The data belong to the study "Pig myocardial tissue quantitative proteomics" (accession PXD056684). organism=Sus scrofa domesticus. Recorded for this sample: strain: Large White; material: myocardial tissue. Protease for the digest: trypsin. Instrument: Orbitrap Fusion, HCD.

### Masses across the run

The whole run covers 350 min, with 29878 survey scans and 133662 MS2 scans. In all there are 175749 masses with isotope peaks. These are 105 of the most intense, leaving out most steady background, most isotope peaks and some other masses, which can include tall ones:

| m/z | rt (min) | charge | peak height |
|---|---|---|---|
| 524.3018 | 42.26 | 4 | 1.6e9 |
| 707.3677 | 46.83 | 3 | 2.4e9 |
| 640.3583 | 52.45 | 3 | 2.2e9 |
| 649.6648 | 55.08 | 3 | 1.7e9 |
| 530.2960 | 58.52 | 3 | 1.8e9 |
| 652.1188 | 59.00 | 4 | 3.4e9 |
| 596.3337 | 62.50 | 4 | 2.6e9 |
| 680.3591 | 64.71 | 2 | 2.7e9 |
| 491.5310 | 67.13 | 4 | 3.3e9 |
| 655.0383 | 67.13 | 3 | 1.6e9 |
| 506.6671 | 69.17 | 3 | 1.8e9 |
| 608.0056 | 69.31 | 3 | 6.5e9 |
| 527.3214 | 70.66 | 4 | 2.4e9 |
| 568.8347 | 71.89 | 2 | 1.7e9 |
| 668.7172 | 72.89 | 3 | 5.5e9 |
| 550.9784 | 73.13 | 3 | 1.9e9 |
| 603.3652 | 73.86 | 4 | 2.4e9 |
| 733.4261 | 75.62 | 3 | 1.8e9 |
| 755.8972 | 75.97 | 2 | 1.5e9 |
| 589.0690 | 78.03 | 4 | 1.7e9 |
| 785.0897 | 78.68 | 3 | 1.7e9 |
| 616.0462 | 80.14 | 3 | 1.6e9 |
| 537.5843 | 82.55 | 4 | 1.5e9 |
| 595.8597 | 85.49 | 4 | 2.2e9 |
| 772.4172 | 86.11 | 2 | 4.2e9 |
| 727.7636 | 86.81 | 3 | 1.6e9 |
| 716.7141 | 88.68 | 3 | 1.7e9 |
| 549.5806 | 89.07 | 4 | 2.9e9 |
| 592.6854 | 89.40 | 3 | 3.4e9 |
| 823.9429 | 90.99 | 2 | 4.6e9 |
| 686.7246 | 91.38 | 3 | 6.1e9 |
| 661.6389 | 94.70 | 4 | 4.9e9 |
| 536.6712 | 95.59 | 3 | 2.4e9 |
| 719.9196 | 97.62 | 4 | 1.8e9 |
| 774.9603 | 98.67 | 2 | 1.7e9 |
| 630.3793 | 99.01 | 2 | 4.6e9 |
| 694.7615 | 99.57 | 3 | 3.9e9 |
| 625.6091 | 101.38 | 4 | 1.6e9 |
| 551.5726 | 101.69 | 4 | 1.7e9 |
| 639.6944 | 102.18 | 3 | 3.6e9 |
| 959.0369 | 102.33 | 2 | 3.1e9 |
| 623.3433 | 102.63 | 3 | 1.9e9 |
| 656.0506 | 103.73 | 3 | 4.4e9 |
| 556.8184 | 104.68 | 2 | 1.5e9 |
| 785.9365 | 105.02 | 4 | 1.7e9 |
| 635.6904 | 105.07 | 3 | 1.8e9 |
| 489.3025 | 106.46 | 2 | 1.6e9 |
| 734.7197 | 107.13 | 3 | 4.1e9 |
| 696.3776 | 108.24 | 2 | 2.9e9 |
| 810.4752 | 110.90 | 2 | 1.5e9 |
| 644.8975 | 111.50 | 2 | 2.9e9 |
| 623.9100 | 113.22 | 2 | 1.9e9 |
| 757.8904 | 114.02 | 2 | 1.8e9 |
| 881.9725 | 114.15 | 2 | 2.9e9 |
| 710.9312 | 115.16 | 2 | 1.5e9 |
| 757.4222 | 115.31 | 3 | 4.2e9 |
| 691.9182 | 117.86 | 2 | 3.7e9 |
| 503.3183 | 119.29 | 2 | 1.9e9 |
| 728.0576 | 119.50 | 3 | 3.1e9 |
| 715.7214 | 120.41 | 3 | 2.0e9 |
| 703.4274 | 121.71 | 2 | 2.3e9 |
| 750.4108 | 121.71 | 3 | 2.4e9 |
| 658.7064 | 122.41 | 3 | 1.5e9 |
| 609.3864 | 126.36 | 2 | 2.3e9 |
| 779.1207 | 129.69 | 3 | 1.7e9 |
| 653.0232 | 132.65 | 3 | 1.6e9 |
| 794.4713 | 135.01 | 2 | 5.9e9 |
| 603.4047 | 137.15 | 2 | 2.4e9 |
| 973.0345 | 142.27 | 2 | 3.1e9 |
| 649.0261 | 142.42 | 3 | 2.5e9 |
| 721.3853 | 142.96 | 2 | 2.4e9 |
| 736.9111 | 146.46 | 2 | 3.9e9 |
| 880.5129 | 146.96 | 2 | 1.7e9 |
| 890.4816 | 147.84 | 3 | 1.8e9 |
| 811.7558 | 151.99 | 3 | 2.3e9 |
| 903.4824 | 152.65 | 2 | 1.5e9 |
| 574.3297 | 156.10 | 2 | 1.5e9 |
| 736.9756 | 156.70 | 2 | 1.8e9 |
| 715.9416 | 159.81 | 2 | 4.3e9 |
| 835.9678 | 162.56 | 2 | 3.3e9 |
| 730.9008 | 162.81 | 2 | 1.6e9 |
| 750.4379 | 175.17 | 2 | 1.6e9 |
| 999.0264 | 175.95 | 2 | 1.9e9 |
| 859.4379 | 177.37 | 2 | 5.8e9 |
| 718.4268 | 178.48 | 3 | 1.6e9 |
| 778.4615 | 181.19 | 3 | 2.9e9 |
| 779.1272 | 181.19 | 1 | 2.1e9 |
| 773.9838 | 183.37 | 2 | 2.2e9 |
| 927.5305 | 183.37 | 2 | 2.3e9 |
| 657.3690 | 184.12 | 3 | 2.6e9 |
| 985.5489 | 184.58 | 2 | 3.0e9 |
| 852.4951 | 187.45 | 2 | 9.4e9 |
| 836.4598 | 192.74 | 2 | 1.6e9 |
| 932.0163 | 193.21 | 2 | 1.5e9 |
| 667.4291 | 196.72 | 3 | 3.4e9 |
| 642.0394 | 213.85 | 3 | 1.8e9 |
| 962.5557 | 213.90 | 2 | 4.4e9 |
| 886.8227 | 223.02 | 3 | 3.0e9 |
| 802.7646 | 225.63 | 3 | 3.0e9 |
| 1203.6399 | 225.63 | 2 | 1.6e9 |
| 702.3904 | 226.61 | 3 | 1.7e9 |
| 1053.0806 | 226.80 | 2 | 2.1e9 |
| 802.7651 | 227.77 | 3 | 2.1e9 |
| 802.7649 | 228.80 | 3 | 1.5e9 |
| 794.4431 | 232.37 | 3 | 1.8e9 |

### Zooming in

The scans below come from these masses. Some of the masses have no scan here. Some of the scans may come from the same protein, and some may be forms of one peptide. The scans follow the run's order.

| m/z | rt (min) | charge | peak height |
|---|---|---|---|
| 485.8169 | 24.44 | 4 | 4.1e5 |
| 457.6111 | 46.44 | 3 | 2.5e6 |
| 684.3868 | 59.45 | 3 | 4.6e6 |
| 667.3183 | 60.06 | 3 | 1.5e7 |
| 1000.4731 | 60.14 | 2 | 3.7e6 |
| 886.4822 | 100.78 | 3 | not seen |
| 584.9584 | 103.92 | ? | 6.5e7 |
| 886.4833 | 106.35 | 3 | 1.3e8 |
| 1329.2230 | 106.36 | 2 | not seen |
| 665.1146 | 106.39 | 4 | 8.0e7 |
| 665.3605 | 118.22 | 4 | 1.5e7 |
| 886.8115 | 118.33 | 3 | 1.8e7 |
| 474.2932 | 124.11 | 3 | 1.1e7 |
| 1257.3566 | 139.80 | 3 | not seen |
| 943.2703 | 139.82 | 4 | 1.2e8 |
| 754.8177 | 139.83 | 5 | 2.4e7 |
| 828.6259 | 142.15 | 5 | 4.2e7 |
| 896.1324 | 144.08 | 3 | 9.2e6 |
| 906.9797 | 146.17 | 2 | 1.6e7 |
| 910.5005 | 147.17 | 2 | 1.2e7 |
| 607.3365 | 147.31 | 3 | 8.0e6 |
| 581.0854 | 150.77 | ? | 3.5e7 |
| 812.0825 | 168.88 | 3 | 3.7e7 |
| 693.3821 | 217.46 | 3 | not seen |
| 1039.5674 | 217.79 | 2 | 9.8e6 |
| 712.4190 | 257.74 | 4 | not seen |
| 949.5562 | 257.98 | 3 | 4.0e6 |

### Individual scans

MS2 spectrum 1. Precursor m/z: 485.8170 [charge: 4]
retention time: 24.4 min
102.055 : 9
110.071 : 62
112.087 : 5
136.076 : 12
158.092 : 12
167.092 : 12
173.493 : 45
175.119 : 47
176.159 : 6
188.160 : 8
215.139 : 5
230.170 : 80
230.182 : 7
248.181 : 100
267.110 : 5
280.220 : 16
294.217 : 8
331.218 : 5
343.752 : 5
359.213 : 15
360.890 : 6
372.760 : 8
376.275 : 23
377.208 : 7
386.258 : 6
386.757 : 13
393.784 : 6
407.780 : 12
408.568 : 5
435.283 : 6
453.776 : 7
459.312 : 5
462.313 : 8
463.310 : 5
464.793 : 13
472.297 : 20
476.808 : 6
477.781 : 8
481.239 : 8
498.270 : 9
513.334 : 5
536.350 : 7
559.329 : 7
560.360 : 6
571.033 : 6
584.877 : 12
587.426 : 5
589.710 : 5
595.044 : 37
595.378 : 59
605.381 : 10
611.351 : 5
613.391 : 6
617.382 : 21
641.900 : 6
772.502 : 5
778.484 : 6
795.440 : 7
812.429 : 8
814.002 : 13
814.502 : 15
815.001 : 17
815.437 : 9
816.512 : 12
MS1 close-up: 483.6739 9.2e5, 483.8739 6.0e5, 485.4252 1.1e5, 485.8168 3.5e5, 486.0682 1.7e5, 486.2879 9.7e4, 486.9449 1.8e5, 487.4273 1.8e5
Fragment matches:
376.275 → y(1) +K[TMT6plex]
463.310 → y(2) +S
560.360 → y(3) +P
617.382 → y(4) +G
536.350 → y(6)++ +PK[TMT6plex]
584.877 → y(7)++ +P
613.391 → y(8)++ +G
641.900 → y(9)++ +G
587.426 → b(1) +[TMT6plex]-K[TMT6plex]
294.217 → b(1)++
772.502 → b(4) +AGG
386.757 → b(4)++
435.283 → b(5)++ +P
230.170 → whole tag
Candidates: {"[TMT6plex]-K[TMT6plex]AGGPPK[TMT6plex]GPSK[TMT6plex]": "probable"}
Protein: Cysteine-rich protein 2 (A0A8D1Z818)

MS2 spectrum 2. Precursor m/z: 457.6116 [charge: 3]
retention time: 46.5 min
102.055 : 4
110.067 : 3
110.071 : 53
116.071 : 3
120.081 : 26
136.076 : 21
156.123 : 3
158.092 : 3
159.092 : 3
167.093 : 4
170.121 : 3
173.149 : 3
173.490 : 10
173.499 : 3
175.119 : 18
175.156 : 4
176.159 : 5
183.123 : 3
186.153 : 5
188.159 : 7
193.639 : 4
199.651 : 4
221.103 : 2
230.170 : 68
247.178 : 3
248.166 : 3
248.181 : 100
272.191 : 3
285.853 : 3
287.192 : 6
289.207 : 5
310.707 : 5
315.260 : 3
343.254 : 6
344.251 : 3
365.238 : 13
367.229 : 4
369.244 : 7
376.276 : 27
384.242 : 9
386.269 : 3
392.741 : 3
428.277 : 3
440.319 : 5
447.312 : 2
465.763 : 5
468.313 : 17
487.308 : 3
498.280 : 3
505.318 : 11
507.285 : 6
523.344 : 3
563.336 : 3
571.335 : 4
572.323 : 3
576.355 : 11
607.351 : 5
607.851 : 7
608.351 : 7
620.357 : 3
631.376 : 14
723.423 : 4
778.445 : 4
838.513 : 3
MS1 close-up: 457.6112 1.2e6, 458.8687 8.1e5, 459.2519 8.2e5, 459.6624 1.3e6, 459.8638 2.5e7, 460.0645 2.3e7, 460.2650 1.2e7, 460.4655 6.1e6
Fragment matches:
376.276 → y(1) +K[TMT6plex]
505.318 → y(2) +E
576.355 → y(3) +A
723.423 → y(4) +F
386.269 → b(1) +[TMT6plex]-R
193.639 → b(1)++
498.280 → b(6)++
487.308 → y(2)-H2O
468.313 → b(2)-NH3
631.376 → b(3)-NH3
778.445 → b(4)-NH3
102.055 → imm(E)
120.081 → imm(F)
136.076 → imm(Y)
230.170 → whole tag
Candidates: {"[TMT6plex]-RVYFAEK[TMT6plex]": "secure"}
Protein: Cysteine-rich protein 2 (A0A8D1Z818)

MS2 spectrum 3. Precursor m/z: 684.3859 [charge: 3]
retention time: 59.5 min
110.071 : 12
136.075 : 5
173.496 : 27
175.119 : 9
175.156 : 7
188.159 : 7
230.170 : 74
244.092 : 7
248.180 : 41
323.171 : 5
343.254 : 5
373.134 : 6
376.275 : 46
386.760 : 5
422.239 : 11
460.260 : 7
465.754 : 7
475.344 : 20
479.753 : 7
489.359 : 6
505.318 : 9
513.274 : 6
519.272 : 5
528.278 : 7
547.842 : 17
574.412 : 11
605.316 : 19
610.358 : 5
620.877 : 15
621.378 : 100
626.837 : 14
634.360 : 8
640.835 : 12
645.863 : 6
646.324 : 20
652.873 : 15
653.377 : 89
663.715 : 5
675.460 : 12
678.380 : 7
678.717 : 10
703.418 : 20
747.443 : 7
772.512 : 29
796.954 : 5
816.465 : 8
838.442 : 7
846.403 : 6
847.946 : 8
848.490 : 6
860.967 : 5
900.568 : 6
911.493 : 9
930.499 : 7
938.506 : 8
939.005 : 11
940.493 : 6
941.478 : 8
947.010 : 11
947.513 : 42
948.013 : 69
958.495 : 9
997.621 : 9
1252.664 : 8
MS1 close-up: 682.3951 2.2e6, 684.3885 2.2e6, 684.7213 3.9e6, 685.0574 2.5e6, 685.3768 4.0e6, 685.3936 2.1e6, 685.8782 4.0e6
Fragment matches:
376.275 → y(1) +K[TMT6plex]
505.318 → y(2) +E
634.360 → y(3) +E
747.443 → y(4) +L
848.490 → y(5) +T
703.418 → y(8)++ +AEK[TMT6plex]
860.967 → y(11)++ +EAD
460.260 → b(2) +[TMT6plex]-TE
646.324 → b(4) +AD
846.403 → b(6) +AE
838.442 → b(11)++
678.380 → prec-H2O+++
678.717 → prec-NH3+++
230.170 → whole tag
Candidates: {"[TMT6plex]-TEADAEK[TMT6plex]TLEEK[TMT6plex]": "secure"}
Protein: Nucleolin (A0A480E602)
Looks chimeric with: [TMT6plex]-C[Carbamidomethyl]REPVSPPGAPTVVK[TMT6plex]/3 at m/z 684.73, with y(2) 475.344, y(3) 574.412, y(4) 675.460, y(5) 772.512, y(7) 900.568, b(6) 958.495, y(8) 997.621

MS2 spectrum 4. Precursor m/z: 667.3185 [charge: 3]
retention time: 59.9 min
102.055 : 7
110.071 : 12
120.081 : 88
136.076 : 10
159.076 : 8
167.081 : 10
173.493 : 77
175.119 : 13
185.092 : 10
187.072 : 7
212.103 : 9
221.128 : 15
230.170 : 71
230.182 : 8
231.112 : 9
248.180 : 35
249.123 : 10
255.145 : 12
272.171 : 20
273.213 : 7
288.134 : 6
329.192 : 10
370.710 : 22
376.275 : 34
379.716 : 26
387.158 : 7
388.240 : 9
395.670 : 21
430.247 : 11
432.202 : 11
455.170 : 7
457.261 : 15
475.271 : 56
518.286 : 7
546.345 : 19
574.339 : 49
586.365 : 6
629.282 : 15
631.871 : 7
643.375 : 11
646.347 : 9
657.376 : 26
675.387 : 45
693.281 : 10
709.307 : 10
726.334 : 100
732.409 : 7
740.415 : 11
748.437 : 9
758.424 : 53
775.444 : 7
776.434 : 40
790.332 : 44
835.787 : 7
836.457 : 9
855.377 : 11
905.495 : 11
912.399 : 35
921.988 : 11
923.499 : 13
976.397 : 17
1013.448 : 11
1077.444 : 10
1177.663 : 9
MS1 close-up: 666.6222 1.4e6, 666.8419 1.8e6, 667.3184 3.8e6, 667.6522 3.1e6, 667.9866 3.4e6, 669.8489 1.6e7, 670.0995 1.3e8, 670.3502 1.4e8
Fragment matches:
175.119 → y(1) +R
272.171 → y(2) +P
432.202 → y(3) +C[Carbamidomethyl]
693.281 → y(5) +NM[Oxidation]
790.332 → y(6) +P
395.670 → y(6)++
976.397 → y(8) +GE
1077.444 → y(9) +T
388.240 → b(2) +[TMT6plex]-AS
475.271 → b(3) +S
574.339 → b(4) +V
675.387 → b(5) +T
776.434 → b(6) +T
923.499 → b(7) +F
255.145 → y(2)-NH3
629.282 → y(5)-CH4SO
726.334 → y(6)-CH4SO
387.158 → y(6)-NH3++
855.377 → y(7)-CH4SO
912.399 → y(8)-CH4SO
1013.448 → y(9)-CH4SO
457.261 → b(3)-H2O
657.376 → b(5)-H2O
758.424 → b(6)-H2O
905.495 → b(7)-H2O
273.213 → a(1)
546.345 → a(4)
748.437 → a(6)
159.076 → internal TG
187.072 → internal GE
212.103 → internal PN
221.128 → internal TF-CO
231.112 → internal TF-H2O
249.123 → internal TF
102.055 → imm(E)
120.081 → imm(F)
230.170 → whole tag
Candidates: {"[TMT6plex]-ASSVTTFTGEPNM[Oxidation]C[Carbamidomethyl]PR": "secure"}
Protein: Cysteine-rich protein 2 (A0A8D1Z818)

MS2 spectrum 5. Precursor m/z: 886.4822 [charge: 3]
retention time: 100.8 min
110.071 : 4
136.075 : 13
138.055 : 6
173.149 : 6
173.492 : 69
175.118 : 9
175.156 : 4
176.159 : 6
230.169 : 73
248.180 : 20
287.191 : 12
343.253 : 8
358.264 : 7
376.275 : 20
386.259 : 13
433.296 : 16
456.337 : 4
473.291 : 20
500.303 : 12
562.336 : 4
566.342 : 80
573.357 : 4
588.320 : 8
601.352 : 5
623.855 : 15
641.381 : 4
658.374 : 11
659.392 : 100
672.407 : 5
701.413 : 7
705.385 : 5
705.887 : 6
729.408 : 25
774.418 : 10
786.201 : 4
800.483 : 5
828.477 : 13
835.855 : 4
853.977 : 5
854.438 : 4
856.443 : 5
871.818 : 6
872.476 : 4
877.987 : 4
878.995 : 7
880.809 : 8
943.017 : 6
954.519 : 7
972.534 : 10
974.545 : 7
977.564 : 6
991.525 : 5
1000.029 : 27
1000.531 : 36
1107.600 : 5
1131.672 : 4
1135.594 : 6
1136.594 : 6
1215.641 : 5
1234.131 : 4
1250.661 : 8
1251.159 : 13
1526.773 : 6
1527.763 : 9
Fragment matches:
376.275 → y(1) +K[TMT6plex]
433.296 → y(2) +G
562.336 → y(3) +E
659.392 → y(4) +P
774.418 → y(5) +D
1131.672 → y(6) +K[TMT6plex]
566.342 → y(6)++
623.855 → y(7)++ +D
705.385 → y(8)++ +Y
1000.531 → y(14)++
1136.594 → y(17)++ +NTG
287.191 → b(1) +[TMT6plex]-G
386.259 → b(2) +V
500.303 → b(3) +N
601.352 → b(4) +T
658.374 → b(5) +G
729.408 → b(6) +A
828.477 → b(7) +V
972.534 → b(9) +GS
1135.594 → b(10) +Y
1526.773 → b(13) +IYD
1000.029 → b(15)++ +K[TMT6plex]D
641.381 → y(4)-H2O
954.519 → b(9)-H2O
358.264 → a(2)
573.357 → a(4)
701.413 → a(6)
800.483 → a(7)
1107.600 → a(10)
880.809 → prec-NH3+++
473.291 → internal DK[TMT6plex]
588.320 → internal DK[TMT6plex]D
136.075 → imm(Y)
230.169 → whole tag
705.887 → y(8)++ 13C
1527.763 → b(13) 13C
Candidates: {"[TMT6plex]-GVNTGAVGSYIYDK[TMT6plex]DPEGK[TMT6plex]": "secure"}
Protein: Cysteine-rich protein 2 (A0A8D1Z818)

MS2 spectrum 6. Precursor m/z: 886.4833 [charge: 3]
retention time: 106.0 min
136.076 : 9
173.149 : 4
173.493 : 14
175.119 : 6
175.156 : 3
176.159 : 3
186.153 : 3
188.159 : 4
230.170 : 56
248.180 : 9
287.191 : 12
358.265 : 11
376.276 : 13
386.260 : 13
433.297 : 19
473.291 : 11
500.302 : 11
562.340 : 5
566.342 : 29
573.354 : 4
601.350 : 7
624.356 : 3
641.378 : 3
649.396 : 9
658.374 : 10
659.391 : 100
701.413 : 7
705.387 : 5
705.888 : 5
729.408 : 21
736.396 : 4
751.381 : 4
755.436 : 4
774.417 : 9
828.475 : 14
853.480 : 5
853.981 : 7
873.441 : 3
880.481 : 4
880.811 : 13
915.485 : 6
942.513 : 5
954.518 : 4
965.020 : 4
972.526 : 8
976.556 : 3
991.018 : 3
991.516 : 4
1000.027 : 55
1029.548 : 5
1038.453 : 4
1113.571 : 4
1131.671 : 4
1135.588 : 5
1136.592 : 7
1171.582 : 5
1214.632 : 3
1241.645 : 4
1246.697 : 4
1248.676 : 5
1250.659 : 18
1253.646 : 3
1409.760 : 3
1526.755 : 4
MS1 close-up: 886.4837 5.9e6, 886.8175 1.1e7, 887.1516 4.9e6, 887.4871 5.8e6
Same precursor as scan 5, but 5 min later. Recurring here: that scan's y(2), y(3), y(4), y(5), y(6), y(6)++, y(8)++ and y(17)++.
Fragment matches:
376.276 → y(1) +K[TMT6plex]
433.297 → y(2) +G
562.340 → y(3) +E
659.391 → y(4) +P
774.417 → y(5) +D
1131.671 → y(6) +K[TMT6plex]
566.342 → y(6)++
1246.697 → y(7) +D
1409.760 → y(8) +Y
705.387 → y(8)++
915.485 → y(12)++
965.020 → y(13)++ +V
1136.592 → y(17)++
287.191 → b(1) +[TMT6plex]-G
386.260 → b(2) +V
500.302 → b(3) +N
601.350 → b(4) +T
658.374 → b(5) +G
729.408 → b(6) +A
828.475 → b(7) +V
972.526 → b(9) +GS
1135.588 → b(10) +Y
1248.676 → b(11) +I
1526.755 → b(13) +YD
942.513 → b(14)++ +K[TMT6plex]
1000.027 → b(15)++ +D
641.378 → y(4)-H2O
954.518 → b(9)-H2O
991.018 → b(15)-H2O++
991.516 → b(15)-NH3++
358.265 → a(2)
573.354 → a(4)
701.413 → a(6)
880.481 → prec-H2O+++
880.811 → prec-NH3+++
473.291 → internal DK[TMT6plex]
751.381 → internal YDK[TMT6plex]D
136.076 → imm(Y)
230.170 → whole tag
705.888 → y(8)++ 13C
Candidates: {"[TMT6plex]-GVNTGAVGSYIYDK[TMT6plex]DPEGK[TMT6plex]": "secure"}
Protein: Cysteine-rich protein 2 (A0A8D1Z818)

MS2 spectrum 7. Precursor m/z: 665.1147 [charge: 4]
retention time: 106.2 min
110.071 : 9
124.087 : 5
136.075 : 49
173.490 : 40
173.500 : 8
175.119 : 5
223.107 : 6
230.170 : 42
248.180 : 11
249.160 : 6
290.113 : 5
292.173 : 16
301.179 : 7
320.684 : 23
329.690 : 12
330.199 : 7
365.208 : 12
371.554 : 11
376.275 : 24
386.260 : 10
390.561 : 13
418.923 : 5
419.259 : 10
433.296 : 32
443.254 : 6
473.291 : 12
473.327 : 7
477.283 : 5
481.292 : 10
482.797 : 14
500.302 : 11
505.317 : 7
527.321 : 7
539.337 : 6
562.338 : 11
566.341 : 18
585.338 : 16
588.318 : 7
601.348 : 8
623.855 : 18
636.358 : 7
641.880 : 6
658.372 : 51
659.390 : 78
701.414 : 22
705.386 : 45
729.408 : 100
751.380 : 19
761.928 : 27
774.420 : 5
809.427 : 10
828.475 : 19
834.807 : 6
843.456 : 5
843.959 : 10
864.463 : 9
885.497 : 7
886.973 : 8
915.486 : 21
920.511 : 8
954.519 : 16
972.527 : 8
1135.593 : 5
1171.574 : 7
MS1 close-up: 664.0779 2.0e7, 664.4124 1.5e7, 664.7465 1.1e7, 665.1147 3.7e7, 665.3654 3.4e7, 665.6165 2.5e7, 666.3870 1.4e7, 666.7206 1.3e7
The same neutral mass as scan 6, at another charge and at about the same time. Recurring here: scan 6's y(1), y(2), y(3), y(4), y(5), y(6)++, y(8)++ and y(12)++.
Fragment matches:
376.275 → y(1) +K[TMT6plex]
433.296 → y(2) +G
562.338 → y(3) +E
659.390 → y(4) +P
330.199 → y(4)++
774.420 → y(5) +D
566.341 → y(6)++ +K[TMT6plex]
623.855 → y(7)++ +D
705.386 → y(8)++ +Y
761.928 → y(9)++ +I
843.456 → y(10)++ +Y
886.973 → y(11)++ +S
915.486 → y(12)++ +G
386.260 → b(2) +[TMT6plex]-GV
500.302 → b(3) +N
601.348 → b(4) +T
658.372 → b(5) +G
729.408 → b(6) +A
828.475 → b(7) +V
885.497 → b(8) +G
972.527 → b(9) +S
1135.593 → b(10) +Y
954.519 → b(9)-H2O
701.414 → a(6)
473.291 → internal DK[TMT6plex]
588.318 → internal DK[TMT6plex]D
636.358 → internal YDK[TMT6plex]
751.380 → internal YDK[TMT6plex]D
136.075 → imm(Y)
230.170 → whole tag
Candidates: {"[TMT6plex]-GVNTGAVGSYIYDK[TMT6plex]DPEGK[TMT6plex]": "secure"}
Protein: Cysteine-rich protein 2 (A0A8D1Z818)

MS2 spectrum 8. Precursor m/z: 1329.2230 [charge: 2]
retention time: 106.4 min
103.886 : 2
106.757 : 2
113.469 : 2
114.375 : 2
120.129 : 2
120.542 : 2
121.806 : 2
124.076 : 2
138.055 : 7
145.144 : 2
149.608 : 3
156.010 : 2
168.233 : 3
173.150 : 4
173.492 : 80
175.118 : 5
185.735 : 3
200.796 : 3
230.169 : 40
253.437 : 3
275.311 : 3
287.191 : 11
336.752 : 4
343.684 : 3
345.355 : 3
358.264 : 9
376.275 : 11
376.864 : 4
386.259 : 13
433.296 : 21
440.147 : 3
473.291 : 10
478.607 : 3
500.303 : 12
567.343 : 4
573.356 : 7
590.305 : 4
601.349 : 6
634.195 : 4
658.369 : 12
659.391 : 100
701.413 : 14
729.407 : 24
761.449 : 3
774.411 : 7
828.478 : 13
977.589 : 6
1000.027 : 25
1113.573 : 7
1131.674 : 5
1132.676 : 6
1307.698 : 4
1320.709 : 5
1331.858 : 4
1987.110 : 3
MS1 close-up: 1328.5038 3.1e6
The same neutral mass as scan 7, in a different charge state and at about the same time. The peaks in common include scan 7's b(4), b(5), b(6), b(7), y(1), y(2), y(4) and y(5).
Fragment matches:
376.275 → y(1) +K[TMT6plex]
433.296 → y(2) +G
659.391 → y(4) +PE
774.411 → y(5) +D
1131.674 → y(6) +K[TMT6plex]
287.191 → b(1) +[TMT6plex]-G
386.259 → b(2) +V
500.303 → b(3) +N
601.349 → b(4) +T
658.369 → b(5) +G
729.407 → b(6) +A
828.478 → b(7) +V
1000.027 → b(15)++
358.264 → a(2)
573.356 → a(4)
701.413 → a(6)
1320.709 → prec-NH3++
473.291 → internal DK[TMT6plex]
230.169 → whole tag
1132.676 → y(6) 13C
Candidates: {"[TMT6plex]-GVNTGAVGSYIYDK[TMT6plex]DPEGK[TMT6plex]": "secure"}
Protein: Cysteine-rich protein 2 (A0A8D1Z818)

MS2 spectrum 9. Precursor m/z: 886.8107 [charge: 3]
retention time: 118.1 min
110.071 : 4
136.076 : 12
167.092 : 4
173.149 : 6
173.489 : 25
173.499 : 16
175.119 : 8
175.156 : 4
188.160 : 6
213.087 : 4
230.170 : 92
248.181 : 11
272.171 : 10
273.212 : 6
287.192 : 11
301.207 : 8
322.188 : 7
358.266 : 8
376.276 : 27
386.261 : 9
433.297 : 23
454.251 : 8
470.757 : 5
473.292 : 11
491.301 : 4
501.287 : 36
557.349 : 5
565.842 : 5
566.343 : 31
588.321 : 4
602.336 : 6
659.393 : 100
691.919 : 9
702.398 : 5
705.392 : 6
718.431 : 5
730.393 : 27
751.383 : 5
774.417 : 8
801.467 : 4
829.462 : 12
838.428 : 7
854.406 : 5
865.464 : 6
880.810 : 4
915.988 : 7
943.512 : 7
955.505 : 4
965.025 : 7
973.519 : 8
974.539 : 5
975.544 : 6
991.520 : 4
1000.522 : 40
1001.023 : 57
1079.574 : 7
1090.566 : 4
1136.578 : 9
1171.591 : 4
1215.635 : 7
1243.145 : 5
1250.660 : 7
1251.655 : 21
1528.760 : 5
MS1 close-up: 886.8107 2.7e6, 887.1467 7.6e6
Relative to scan 8, the neutral mass is about 0.98 Da heavier. Recurring here: that scan's b(1), b(2), y(1), y(2), y(4) and y(5). Moved by the same mass, divided by the ion's charge: that scan's b(3) to 501.287, b(4) to 602.336, b(6) to 730.393, b(7) to 829.462, b(15)++ to 1000.522.
Fragment matches:
376.276 → y(1) +K[TMT6plex]
433.297 → y(2) +G
659.393 → y(4) +PE
774.417 → y(5) +D
566.343 → y(6)++ +K[TMT6plex]
705.392 → y(8)++ +YD
965.025 → y(13)++
1079.574 → y(16)++ +TGA
287.192 → b(1) +[TMT6plex]-G
386.261 → b(2) +V
501.287 → b(3) +N[Deamidated]
602.336 → b(4) +T
730.393 → b(6) +GA
829.462 → b(7) +V
973.519 → b(9) +GS
1136.578 → b(10) +Y
1000.522 → b(15)++
955.505 → b(9)-H2O
991.520 → b(15)-H2O++
358.266 → a(2)
473.292 → a(3)
702.398 → a(6)
801.467 → a(7)
880.810 → prec-H2O+++
213.087 → internal DP
588.321 → internal DK[TMT6plex]D
751.383 → internal YDK[TMT6plex]D
136.076 → imm(Y)
230.170 → whole tag
1001.023 → b(15)++ 13C
Candidates: {"[TMT6plex]-GVN[Deamidated]TGAVGSYIYDK[TMT6plex]DPEGK[TMT6plex]": "secure"}
Protein: Cysteine-rich protein 2 (A0A8D1Z818)

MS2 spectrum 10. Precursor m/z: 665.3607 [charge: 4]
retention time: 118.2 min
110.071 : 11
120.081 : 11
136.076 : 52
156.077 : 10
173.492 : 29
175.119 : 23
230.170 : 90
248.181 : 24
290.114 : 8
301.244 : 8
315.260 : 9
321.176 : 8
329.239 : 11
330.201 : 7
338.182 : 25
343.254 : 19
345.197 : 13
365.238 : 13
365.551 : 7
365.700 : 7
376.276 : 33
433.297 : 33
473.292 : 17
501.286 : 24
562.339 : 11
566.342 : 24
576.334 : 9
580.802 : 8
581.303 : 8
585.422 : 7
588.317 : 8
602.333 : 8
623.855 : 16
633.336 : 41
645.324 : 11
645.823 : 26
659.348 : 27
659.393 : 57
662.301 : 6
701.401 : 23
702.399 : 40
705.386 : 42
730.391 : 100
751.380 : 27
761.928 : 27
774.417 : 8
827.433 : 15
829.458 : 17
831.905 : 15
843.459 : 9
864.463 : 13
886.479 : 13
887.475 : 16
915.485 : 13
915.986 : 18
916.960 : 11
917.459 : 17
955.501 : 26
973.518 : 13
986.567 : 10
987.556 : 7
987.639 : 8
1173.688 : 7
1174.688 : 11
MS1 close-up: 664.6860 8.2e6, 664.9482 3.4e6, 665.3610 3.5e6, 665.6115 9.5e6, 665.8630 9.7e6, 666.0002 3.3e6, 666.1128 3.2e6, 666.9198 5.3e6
Same neutral mass as scan 9, at another charge and at about the same time. Shared peaks include scan 9's b(7), b(9), y(1), y(2), y(4), y(5), y(6)++ and y(8)++.
Fragment matches:
376.276 → y(1) +K[TMT6plex]
433.297 → y(2) +G
562.339 → y(3) +E
659.393 → y(4) +P
330.201 → y(4)++
774.417 → y(5) +D
566.342 → y(6)++ +K[TMT6plex]
623.855 → y(7)++ +D
705.386 → y(8)++ +Y
761.928 → y(9)++ +I
843.459 → y(10)++ +Y
915.485 → y(12)++ +GS
501.286 → b(3) +[TMT6plex]-GVN[Deamidated]
602.333 → b(4) +T
730.391 → b(6) +GA
829.458 → b(7) +V
886.479 → b(8) +G
973.518 → b(9) +S
955.501 → b(9)-H2O
473.292 → a(3)
702.399 → a(6)
588.317 → internal DK[TMT6plex]D
751.380 → internal YDK[TMT6plex]D
136.076 → imm(Y)
230.170 → whole tag
915.986 → y(12)++ 13C
Candidates: {"[TMT6plex]-GVN[Deamidated]TGAVGSYIYDK[TMT6plex]DPEGK[TMT6plex]": "probable"}
Protein: Cysteine-rich protein 2 (A0A8D1Z818)

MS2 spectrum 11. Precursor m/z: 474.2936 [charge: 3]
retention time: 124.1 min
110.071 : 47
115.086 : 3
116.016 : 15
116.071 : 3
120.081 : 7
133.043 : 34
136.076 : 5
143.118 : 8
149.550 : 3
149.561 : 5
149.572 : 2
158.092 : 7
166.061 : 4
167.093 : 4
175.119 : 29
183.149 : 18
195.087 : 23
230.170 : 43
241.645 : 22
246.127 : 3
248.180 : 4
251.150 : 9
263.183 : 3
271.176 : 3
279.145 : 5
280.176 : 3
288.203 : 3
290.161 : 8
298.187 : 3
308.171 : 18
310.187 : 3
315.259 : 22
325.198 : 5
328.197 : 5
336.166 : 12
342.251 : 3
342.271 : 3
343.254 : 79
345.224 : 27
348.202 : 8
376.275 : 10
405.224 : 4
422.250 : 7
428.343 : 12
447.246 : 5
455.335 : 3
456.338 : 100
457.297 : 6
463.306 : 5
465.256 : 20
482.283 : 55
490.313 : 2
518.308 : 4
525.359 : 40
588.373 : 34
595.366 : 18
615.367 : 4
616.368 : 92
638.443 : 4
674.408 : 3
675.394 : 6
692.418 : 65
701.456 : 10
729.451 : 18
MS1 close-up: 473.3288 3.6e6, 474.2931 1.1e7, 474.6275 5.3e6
Fragment matches:
175.119 → y(1) +R
288.203 → y(2) +I
345.224 → y(3) +G
482.283 → y(4) +H
241.645 → y(4)++
595.366 → y(5) +I
298.187 → y(5)++
692.418 → y(6) +P
343.254 → b(1) +[TMT6plex]-L
456.338 → b(2) +L
616.368 → b(3) +C[Carbamidomethyl]
729.451 → b(4) +I
158.092 → y(1)-NH3
271.176 → y(2)-NH3
328.197 → y(3)-NH3
465.256 → y(4)-NH3
675.394 → y(6)-NH3
315.259 → a(1)
428.343 → a(2)
588.373 → a(3)
701.456 → a(4)
167.093 → internal HG-CO
195.087 → internal HG
251.150 → internal IH
308.171 → internal IHG
348.202 → internal PIH
405.224 → internal PIHG
518.308 → internal PIHGI
110.071 → imm(H)
133.043 → imm(C(cam))
230.170 → whole tag
Candidates: {"[TMT6plex]-LLC[Carbamidomethyl]IPIHGIR": "secure"}
Protein: Inositol monophosphatase 1 (IMPA1, O77591)

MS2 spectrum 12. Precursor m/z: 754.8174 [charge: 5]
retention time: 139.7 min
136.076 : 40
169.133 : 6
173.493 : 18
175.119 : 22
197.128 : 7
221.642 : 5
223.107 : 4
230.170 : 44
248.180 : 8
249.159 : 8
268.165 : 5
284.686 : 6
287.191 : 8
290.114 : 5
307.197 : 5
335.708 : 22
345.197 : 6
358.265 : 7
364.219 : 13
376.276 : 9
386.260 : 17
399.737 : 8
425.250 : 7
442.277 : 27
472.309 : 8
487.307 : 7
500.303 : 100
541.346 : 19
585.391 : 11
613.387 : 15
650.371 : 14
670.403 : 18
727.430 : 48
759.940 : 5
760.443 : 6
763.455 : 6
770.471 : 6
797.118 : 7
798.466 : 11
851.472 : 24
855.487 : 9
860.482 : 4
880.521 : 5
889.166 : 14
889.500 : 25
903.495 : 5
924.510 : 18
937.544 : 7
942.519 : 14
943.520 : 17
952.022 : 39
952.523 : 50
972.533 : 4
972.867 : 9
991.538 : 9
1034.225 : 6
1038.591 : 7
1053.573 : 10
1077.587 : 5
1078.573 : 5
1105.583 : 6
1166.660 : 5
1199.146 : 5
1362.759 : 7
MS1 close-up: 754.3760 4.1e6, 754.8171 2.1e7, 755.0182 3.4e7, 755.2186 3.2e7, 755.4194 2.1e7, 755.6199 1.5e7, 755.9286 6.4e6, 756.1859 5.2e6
Fragment matches:
175.119 → y(1) +R
442.277 → y(4) +PVA
221.642 → y(4)++
541.346 → y(5) +V
880.521 → y(8) +PIE
937.544 → y(9) +G
1038.591 → y(10) +T
759.940 → y(14)++
903.495 → y(17)++ +SAE
952.022 → y(18)++ +P
797.118 → y(20)+++ +EK[TMT6plex]
851.472 → y(21)+++ +Y
889.166 → y(22)+++ +I
943.520 → y(23)+++ +Y
972.533 → y(24)+++ +S
991.538 → y(25)+++ +G
287.191 → b(1) +[TMT6plex]-G
386.260 → b(2) +V
500.303 → b(3) +N
613.387 → b(4) +I
670.403 → b(5) +G
727.430 → b(6) +G
798.466 → b(7) +A
855.487 → b(8) +G
942.519 → b(9) +S
1105.583 → b(10) +Y
1034.225 → b(26)+++
425.250 → y(4)-NH3
924.510 → b(9)-H2O
1053.573 → b(17)-NH3++
358.265 → a(2)
472.309 → a(3)
585.391 → a(4)
770.471 → a(7)
1077.587 → a(10)
169.133 → internal VP-CO
197.128 → internal VP
268.165 → internal GPI
487.307 → internal EK[TMT6plex]
650.371 → internal YEK[TMT6plex]
763.455 → internal IYEK[TMT6plex]
136.076 → imm(Y)
230.170 → whole tag
760.443 → y(14)++ 13C
889.500 → y(22)+++ 13C
952.523 → y(18)++ 13C
972.867 → y(24)+++ 13C
Candidates: {"[TMT6plex]-GVNIGGAGSYIYEK[TMT6plex]PSAERPQVTGPIEVPVAR": "secure"}
Protein: Cysteine-rich protein 2 (A0A8D1Z818)

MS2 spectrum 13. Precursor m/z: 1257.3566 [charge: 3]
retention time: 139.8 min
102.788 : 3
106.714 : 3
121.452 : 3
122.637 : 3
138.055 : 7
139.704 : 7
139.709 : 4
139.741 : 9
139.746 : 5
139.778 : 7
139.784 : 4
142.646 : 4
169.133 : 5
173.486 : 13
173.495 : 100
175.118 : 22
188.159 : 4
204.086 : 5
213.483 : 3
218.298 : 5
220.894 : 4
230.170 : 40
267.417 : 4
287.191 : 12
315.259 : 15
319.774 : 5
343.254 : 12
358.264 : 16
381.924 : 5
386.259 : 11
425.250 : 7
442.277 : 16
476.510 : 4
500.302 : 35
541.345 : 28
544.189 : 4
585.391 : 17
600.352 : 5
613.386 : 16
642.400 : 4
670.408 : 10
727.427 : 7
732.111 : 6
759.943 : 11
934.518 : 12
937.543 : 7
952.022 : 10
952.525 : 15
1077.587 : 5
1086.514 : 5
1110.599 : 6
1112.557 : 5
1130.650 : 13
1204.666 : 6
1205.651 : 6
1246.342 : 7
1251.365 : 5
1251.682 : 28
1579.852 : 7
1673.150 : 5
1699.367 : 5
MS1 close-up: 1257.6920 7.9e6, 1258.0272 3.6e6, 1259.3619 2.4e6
Same neutral mass as scan 12, at another charge and at about the same time. Recurring here: that scan's b(5), b(6), y(1), y(4), y(5), y(9), y(14)++ and y(18)++.
Fragment matches:
175.118 → y(1) +R
442.277 → y(4) +PVA
541.345 → y(5) +V
937.543 → y(9)
759.943 → y(14)++
952.022 → y(18)++
1130.650 → y(19)++ +K[TMT6plex]
287.191 → b(1) +[TMT6plex]-G
386.259 → b(2) +V
500.302 → b(3) +N
613.386 → b(4) +I
670.408 → b(5) +G
727.427 → b(6) +G
934.518 → b(14)++
425.250 → y(4)-NH3
358.264 → a(2)
585.391 → a(4)
1251.365 → prec-H2O+++
1251.682 → prec-NH3+++
230.170 → whole tag
952.525 → y(18)++ 13C
Candidates: {"[TMT6plex]-GVNIGGAGSYIYEK[TMT6plex]PSAERPQVTGPIEVPVAR": "probable"}
Protein: Cysteine-rich protein 2 (A0A8D1Z818)

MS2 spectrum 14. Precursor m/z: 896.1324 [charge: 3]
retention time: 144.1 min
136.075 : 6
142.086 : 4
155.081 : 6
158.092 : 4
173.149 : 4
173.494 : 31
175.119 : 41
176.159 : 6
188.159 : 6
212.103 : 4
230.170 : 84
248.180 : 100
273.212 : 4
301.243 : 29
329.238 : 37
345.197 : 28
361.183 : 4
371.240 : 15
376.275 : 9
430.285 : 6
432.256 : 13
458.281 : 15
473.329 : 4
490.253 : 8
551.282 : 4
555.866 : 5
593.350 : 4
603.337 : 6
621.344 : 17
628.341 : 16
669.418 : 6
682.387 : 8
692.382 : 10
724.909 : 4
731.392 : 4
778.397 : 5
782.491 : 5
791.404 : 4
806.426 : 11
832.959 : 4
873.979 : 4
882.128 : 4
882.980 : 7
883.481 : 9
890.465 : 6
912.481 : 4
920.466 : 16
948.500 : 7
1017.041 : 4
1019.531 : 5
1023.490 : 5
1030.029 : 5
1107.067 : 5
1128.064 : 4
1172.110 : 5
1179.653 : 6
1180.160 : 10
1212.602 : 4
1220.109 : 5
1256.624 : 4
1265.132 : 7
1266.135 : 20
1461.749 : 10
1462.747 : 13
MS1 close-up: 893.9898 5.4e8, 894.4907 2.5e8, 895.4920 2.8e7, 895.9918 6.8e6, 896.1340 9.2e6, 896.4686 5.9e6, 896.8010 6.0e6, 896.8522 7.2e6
Fragment matches:
175.119 → y(1) +R
432.256 → y(4) +GSI
1128.064 → b(16)++
1256.624 → b(19)++ +GSI
158.092 → y(1)-NH3
682.387 → y(10)-NH3++
912.481 → y(14)-NH3++
890.465 → prec-NH3+++
230.170 → whole tag
Candidates: {"[TMT6plex]-GLSEETTEETLK[TMT6plex]ESFDGSIR": "uncertain"}
Protein: Nucleolin (A0A480E602), if the peptide is right

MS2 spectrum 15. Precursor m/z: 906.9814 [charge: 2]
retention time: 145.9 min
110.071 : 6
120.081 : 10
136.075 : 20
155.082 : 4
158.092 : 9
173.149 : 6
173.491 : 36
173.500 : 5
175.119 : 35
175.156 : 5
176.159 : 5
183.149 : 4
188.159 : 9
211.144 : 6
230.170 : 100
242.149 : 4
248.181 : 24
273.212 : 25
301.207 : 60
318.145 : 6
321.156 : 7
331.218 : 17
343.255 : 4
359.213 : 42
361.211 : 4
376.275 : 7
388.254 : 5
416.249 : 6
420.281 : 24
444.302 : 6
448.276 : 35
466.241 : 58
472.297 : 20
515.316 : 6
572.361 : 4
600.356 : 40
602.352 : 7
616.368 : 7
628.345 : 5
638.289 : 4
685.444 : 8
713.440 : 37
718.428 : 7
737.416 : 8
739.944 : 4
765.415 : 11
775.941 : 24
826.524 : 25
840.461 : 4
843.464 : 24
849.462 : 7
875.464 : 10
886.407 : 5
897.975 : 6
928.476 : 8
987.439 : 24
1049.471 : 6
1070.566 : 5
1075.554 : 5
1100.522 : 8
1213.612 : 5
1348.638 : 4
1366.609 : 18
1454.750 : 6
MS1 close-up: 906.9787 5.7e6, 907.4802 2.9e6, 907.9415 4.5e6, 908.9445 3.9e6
Fragment matches:
987.439 → y(8)
1100.522 → y(9) +I
1213.612 → y(10) +I
1454.750 → y(12) +IQ
359.213 → b(1) +[TMT6plex]-E
472.297 → b(2) +I
600.356 → b(3) +Q
713.440 → b(4) +I
826.524 → b(5) +I
718.428 → b(10)++
775.941 → b(11)++ +D
840.461 → b(12)++ +E
331.218 → a(1)
444.302 → a(2)
572.361 → a(3)
685.444 → a(4)
897.975 → prec-H2O++
230.170 → whole tag
Candidates: {"[TMT6plex]-EIQIIPLQRDDED": "secure"}
Protein: Inositol monophosphatase 1 (IMPA1, O77591)
Looks chimeric with: [TMT6plex]-AFPGYYFTGDGAYR/2 at m/z 907.44, with y(1) 175.119, b(2) 448.276, y(4) 466.241, b(4) 602.352, y(6) 638.289, b(5) 765.415, y(8) 886.407, b(6) 928.476, y(9) 1049.471, b(10) 1348.638, y(12) 1366.609

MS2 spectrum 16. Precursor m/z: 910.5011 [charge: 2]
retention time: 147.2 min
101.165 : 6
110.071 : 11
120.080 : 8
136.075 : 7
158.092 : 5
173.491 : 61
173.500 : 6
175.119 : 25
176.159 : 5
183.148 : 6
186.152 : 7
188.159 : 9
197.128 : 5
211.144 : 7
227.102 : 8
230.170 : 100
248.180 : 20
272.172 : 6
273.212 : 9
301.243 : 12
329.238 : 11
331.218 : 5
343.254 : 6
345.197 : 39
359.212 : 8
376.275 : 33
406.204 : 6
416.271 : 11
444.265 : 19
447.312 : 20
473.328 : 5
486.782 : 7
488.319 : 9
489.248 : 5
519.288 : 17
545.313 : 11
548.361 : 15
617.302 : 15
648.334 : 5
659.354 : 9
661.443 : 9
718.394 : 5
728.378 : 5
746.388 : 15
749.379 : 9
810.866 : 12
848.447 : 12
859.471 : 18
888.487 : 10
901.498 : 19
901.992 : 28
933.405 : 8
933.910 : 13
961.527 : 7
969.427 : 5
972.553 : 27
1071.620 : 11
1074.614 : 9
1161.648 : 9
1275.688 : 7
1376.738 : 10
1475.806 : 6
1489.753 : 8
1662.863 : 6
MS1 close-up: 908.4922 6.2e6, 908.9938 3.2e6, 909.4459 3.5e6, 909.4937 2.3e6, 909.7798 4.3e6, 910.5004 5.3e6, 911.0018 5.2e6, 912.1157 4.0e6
Fragment matches:
175.119 → y(1) +R
406.204 → y(4) +GSS
519.288 → y(5) +L
648.334 → y(6) +E
749.379 → y(7) +T
848.447 → y(8) +V
961.527 → y(9) +L
1074.614 → y(10) +L
1161.648 → y(11) +S
1275.688 → y(12) +N
1376.738 → y(13) +T
1475.806 → y(14) +V
345.197 → b(1) +[TMT6plex]-D
444.265 → b(2) +V
545.313 → b(3) +T
659.354 → b(4) +N
746.388 → b(5) +S
859.471 → b(6) +L
972.553 → b(7) +L
1071.620 → b(8) +V
158.092 → y(1)-NH3
728.378 → b(5)-H2O
416.271 → a(2)
718.394 → a(5)
901.498 → prec-H2O++
901.992 → prec-NH3++
230.170 → whole tag
Candidates: {"[TMT6plex]-DVTNSLLVTELGSSR": "secure"}
Protein: Inositol monophosphatase 1 (IMPA1, O77591)

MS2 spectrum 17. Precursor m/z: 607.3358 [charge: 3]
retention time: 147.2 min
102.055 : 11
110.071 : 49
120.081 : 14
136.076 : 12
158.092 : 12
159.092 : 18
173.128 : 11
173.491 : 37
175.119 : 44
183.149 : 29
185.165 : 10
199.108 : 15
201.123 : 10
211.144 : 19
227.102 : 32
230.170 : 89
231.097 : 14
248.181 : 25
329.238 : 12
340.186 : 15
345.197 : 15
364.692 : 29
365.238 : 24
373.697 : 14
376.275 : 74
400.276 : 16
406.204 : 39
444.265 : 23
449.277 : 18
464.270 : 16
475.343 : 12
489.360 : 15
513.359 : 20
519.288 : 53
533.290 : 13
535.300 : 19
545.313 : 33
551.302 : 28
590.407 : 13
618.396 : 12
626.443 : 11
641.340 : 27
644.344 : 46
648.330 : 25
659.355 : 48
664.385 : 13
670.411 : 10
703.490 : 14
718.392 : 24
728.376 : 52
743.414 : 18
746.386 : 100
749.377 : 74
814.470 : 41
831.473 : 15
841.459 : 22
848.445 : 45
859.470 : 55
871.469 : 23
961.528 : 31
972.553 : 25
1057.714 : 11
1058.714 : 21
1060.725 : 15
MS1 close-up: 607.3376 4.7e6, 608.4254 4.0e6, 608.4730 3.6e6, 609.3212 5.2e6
The same neutral mass as scan 16, at another charge and at about the same time. Shared peaks include that scan's b(7), y(1), y(4), y(5), y(6), y(7), y(8) and y(9).
Fragment matches:
175.119 → y(1) +R
406.204 → y(4) +GSS
519.288 → y(5) +L
648.330 → y(6) +E
749.377 → y(7) +T
848.445 → y(8) +V
961.528 → y(9) +L
345.197 → b(1) +[TMT6plex]-D
444.265 → b(2) +V
545.313 → b(3) +T
659.355 → b(4) +N
746.386 → b(5) +S
859.470 → b(6) +L
972.553 → b(7) +L
158.092 → y(1)-NH3
641.340 → b(4)-H2O
728.376 → b(5)-H2O
841.459 → b(6)-H2O
718.392 → a(5)
831.473 → a(6)
173.128 → internal VT-CO
201.123 → internal VT
231.097 → internal TE
102.055 → imm(E)
230.170 → whole tag
Candidates: {"[TMT6plex]-DVTNSLLVTELGSSR": "secure"}
Protein: Inositol monophosphatase 1 (IMPA1, O77591)

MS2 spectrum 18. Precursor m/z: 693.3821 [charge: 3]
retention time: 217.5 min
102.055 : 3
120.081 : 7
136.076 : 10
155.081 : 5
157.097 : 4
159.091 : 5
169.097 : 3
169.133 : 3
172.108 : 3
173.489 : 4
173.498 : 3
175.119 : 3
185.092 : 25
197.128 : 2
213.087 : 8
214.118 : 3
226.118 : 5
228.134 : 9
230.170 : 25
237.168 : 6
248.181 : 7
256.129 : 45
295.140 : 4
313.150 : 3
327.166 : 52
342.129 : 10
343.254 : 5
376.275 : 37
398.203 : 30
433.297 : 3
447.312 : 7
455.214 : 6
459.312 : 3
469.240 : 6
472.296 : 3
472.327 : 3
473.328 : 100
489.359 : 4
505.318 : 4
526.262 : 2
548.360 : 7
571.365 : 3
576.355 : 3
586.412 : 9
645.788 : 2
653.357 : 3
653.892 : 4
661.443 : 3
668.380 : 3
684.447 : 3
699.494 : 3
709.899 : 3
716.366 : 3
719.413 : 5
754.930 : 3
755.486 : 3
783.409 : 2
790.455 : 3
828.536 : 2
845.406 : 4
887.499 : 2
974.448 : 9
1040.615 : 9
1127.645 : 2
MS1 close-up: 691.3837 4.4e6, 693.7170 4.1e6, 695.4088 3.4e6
Fragment matches:
376.275 → y(1) +K[TMT6plex]
473.328 → y(2) +P
237.168 → y(2)++
586.412 → y(3) +L
699.494 → y(4) +L
828.536 → y(5) +E
1040.615 → y(7) +PD
1127.645 → y(8) +S
185.092 → b(2) +[Acetyl]-AA
256.129 → b(3) +A
327.166 → b(4) +A
398.203 → b(5) +A
469.240 → b(6) +A
526.262 → b(7) +G
719.413 → y(12)-H2O++
157.097 → a(2)
228.134 → a(3)
155.081 → internal GP
213.087 → internal PD
214.118 → internal AAA
226.118 → internal AGP
313.150 → internal PGAS
342.129 → internal PDE
455.214 → internal PDEL
102.055 → imm(E)
230.170 → whole tag
Candidates: {"[Acetyl]-AAAAAAGPGASLSPDELLPK[TMT6plex]": "secure"}
Protein: Mitochondrial import receptor subunit TOM22 homolog (A0A8D1QHQ9)

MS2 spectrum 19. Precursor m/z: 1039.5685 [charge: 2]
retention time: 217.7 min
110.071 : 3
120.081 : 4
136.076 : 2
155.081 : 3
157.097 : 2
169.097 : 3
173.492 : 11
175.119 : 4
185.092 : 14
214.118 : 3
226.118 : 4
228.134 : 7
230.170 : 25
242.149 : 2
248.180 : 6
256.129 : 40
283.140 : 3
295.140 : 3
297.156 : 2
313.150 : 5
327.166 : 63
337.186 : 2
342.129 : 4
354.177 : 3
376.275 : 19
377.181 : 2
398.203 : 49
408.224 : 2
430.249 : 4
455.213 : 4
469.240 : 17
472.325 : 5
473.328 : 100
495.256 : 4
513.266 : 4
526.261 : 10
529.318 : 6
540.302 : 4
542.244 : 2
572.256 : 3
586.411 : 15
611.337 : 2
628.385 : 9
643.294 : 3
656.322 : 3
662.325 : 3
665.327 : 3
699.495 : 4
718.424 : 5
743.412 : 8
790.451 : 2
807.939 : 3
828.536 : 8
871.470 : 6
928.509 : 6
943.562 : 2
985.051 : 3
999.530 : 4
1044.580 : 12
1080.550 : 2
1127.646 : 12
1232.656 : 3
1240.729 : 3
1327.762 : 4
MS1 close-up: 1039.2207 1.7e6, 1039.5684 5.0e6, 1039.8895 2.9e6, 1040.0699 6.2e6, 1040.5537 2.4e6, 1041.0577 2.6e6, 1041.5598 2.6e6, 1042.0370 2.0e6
The same neutral mass as scan 18, in a different charge state and at about the same time. Recurring here: that scan's b(6), b(7), y(1), y(2), y(3), y(4), y(5) and y(8).
Fragment matches:
376.275 → y(1) +K[TMT6plex]
473.328 → y(2) +P
586.411 → y(3) +L
699.495 → y(4) +L
828.536 → y(5) +E
943.562 → y(6) +D
1127.646 → y(8) +SP
1240.729 → y(9) +L
1327.762 → y(10) +S
185.092 → b(2) +[Acetyl]-AA
256.129 → b(3) +A
327.166 → b(4) +A
398.203 → b(5) +A
469.240 → b(6) +A
526.261 → b(7) +G
662.325 → b(9)-H2O
157.097 → a(2)
228.134 → a(3)
155.081 → internal GP
214.118 → internal AAA
226.118 → internal AGP
283.140 → internal AGPG
297.156 → internal AAGP
313.150 → internal PGAS
342.129 → internal PDE
455.213 → internal PDEL
513.266 → internal PGASLS
230.170 → whole tag
Candidates: {"[Acetyl]-AAAAAAGPGASLSPDELLPK[TMT6plex]": "secure"}
Protein: Mitochondrial import receptor subunit TOM22 homolog (A0A8D1QHQ9)
Looks chimeric with: [TMT6plex]-AEVVDQQDNTLSLQLSTPASAPIGLYR/3 at m/z 1039.22, with y(1) 175.119, b(2) 430.249, b(3) 529.318, b(4) 628.385, y(6) 718.424, b(5) 743.412, b(6) 871.470, b(7) 999.530, y(10) 1044.580, y(12) 1232.656

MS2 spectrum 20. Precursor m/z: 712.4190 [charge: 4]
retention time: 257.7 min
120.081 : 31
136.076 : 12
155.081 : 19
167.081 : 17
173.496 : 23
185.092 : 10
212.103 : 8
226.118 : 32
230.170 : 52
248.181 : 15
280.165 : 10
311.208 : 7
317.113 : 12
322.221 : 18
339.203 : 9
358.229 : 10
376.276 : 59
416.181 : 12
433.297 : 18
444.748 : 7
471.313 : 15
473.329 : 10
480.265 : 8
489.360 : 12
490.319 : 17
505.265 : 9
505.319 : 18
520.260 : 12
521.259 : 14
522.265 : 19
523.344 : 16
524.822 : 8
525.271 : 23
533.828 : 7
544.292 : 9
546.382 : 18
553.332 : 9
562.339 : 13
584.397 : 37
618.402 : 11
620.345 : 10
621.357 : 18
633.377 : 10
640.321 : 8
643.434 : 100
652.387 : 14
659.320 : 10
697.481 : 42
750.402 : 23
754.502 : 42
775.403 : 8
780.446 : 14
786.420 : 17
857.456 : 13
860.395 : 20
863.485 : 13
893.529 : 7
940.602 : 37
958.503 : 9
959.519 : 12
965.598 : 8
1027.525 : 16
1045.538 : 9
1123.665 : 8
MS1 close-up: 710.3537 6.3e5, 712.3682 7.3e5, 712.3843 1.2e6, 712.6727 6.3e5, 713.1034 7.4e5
Fragment matches:
489.360 → y(2) +K[TMT6plex]I
546.382 → y(3) +G
643.434 → y(4) +P
322.221 → y(4)++
940.602 → y(7) +PSL
358.229 → b(1) +[TMT6plex]-Q
471.313 → b(2) +I
584.397 → b(3) +L
697.481 → b(4) +L
754.502 → b(5) +G
965.598 → b(7) +PN
1123.665 → b(9) +TG
226.118 → internal PGA
339.203 → internal PGAL
230.170 → whole tag
Candidates: {"[TMT6plex]-QILLGPNTGLSGGMPGALPSLPGK[TMT6plex]I": "probable"}
Protein: Mitochondrial import receptor subunit TOM22 homolog (A0A8D1QHQ9)
Looks chimeric with: [TMT6plex]-LEEAGGATSVQIEMNK[TMT6plex]/3 at m/z 712.38, with y(1) 376.276, y(2) 490.319, y(3) 621.357, y(4) 750.402, b(6) 786.420, b(7) 857.456, y(5) 863.485, b(8) 958.503, b(9) 1045.538

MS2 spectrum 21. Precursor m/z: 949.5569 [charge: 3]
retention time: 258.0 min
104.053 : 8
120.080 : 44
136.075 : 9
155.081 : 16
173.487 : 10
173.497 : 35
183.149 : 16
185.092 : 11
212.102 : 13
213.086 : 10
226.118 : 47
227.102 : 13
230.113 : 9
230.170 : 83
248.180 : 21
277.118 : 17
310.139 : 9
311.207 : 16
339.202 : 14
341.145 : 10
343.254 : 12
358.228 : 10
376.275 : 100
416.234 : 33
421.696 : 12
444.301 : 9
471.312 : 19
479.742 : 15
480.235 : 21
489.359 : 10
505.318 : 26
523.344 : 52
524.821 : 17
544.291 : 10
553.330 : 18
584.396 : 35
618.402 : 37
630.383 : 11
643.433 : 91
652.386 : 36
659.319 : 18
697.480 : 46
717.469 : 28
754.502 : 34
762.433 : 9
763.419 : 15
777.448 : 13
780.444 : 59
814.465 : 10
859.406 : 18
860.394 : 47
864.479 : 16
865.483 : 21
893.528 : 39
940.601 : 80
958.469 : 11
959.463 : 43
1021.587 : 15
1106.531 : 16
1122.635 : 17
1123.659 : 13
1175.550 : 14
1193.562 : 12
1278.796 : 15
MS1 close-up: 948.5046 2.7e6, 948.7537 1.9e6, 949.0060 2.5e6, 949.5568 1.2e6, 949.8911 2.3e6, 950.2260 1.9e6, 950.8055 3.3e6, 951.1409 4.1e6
The same neutral mass as scan 20, at another charge and at about the same time. Recurring here: scan 20's b(2), b(3), b(4), b(5), b(9), y(2), y(4) and y(7).
Fragment matches:
489.359 → y(2) +K[TMT6plex]I
643.433 → y(4) +PG
940.601 → y(7) +PSL
1278.796 → y(11)
358.228 → b(1) +[TMT6plex]-Q
471.312 → b(2) +I
584.396 → b(3) +L
697.480 → b(4) +L
754.502 → b(5) +G
1123.659 → b(9)
226.118 → internal PGA
339.202 → internal PGAL
104.053 → imm(M)
230.170 → whole tag
Candidates: {"[TMT6plex]-QILLGPNTGLSGGMPGALPSLPGK[TMT6plex]I": "probable"}
Protein: Mitochondrial import receptor subunit TOM22 homolog (A0A8D1QHQ9)

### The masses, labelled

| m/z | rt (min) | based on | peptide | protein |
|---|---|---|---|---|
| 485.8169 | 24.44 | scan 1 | [TMT6plex]-K[TMT6plex]AGGPPK[TMT6plex]GPSK[TMT6plex] | Cysteine-rich protein 2 (A0A8D1Z818) |
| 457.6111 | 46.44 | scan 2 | [TMT6plex]-RVYFAEK[TMT6plex] | Cysteine-rich protein 2 (A0A8D1Z818) |
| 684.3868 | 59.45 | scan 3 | [TMT6plex]-TEADAEK[TMT6plex]TLEEK[TMT6plex] | Nucleolin (A0A480E602) |
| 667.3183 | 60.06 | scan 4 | [TMT6plex]-ASSVTTFTGEPNM[Oxidation]C[Carbamidomethyl]PR | Cysteine-rich protein 2 (A0A8D1Z818) |
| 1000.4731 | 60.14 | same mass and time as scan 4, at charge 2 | [TMT6plex]-ASSVTTFTGEPNM[Oxidation]C[Carbamidomethyl]PR | Cysteine-rich protein 2 (A0A8D1Z818) |
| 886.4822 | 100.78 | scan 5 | [TMT6plex]-GVNTGAVGSYIYDK[TMT6plex]DPEGK[TMT6plex] | Cysteine-rich protein 2 (A0A8D1Z818) |
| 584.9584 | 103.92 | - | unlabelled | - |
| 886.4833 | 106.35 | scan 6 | [TMT6plex]-GVNTGAVGSYIYDK[TMT6plex]DPEGK[TMT6plex] | Cysteine-rich protein 2 (A0A8D1Z818) |
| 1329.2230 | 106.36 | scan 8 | [TMT6plex]-GVNTGAVGSYIYDK[TMT6plex]DPEGK[TMT6plex] | Cysteine-rich protein 2 (A0A8D1Z818) |
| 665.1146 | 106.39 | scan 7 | [TMT6plex]-GVNTGAVGSYIYDK[TMT6plex]DPEGK[TMT6plex] | Cysteine-rich protein 2 (A0A8D1Z818) |
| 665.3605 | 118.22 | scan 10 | [TMT6plex]-GVN[Deamidated]TGAVGSYIYDK[TMT6plex]DPEGK[TMT6plex] | Cysteine-rich protein 2 (A0A8D1Z818) |
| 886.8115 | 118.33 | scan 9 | [TMT6plex]-GVN[Deamidated]TGAVGSYIYDK[TMT6plex]DPEGK[TMT6plex] | Cysteine-rich protein 2 (A0A8D1Z818) |
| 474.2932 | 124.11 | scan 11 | [TMT6plex]-LLC[Carbamidomethyl]IPIHGIR | IMPA1 |
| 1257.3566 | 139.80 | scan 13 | [TMT6plex]-GVNIGGAGSYIYEK[TMT6plex]PSAERPQVTGPIEVPVAR | Cysteine-rich protein 2 (A0A8D1Z818) |
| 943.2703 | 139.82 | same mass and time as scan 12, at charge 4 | [TMT6plex]-GVNIGGAGSYIYEK[TMT6plex]PSAERPQVTGPIEVPVAR | Cysteine-rich protein 2 (A0A8D1Z818) |
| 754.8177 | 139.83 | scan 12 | [TMT6plex]-GVNIGGAGSYIYEK[TMT6plex]PSAERPQVTGPIEVPVAR | Cysteine-rich protein 2 (A0A8D1Z818) |
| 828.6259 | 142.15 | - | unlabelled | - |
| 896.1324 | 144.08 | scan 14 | [TMT6plex]-GLSEETTEETLK[TMT6plex]ESFDGSIR (uncertain) | Nucleolin (A0A480E602), if the peptide is right |
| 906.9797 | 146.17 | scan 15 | [TMT6plex]-EIQIIPLQRDDED | IMPA1 |
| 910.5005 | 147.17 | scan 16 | [TMT6plex]-DVTNSLLVTELGSSR | IMPA1 |
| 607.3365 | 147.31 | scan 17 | [TMT6plex]-DVTNSLLVTELGSSR | IMPA1 |
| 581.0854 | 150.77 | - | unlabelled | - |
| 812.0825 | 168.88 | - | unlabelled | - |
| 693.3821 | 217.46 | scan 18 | [Acetyl]-AAAAAAGPGASLSPDELLPK[TMT6plex] | Mitochondrial import receptor subunit TOM22 homolog (A0A8D1QHQ9) |
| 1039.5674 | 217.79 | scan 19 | [Acetyl]-AAAAAAGPGASLSPDELLPK[TMT6plex] | Mitochondrial import receptor subunit TOM22 homolog (A0A8D1QHQ9) |
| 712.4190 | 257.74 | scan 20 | [TMT6plex]-QILLGPNTGLSGGMPGALPSLPGK[TMT6plex]I | Mitochondrial import receptor subunit TOM22 homolog (A0A8D1QHQ9) |
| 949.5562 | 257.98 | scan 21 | [TMT6plex]-QILLGPNTGLSGGMPGALPSLPGK[TMT6plex]I | Mitochondrial import receptor subunit TOM22 homolog (A0A8D1QHQ9) |

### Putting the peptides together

- Scans 1, 2, 4, 5, 6, 7, 8, 9, 10, 12 and 13: 5 peptides of Cysteine-rich protein 2 (A0A8D1Z818). These scans cover residues 66-97, 102-128, 132-138 and 306-324 of its 327 residues.
- Scans 11, 15, 16 and 17: 3 peptides of Inositol monophosphatase 1 (IMPA1, O77591). These scans cover residues 153-167, 182-191 and 265-277 of its 277 residues.
- Scans 18, 19, 20 and 21: 2 peptides of Mitochondrial import receptor subunit TOM22 homolog (A0A8D1QHQ9). These scans cover residues 68-87 and 183-207 of its 207 residues.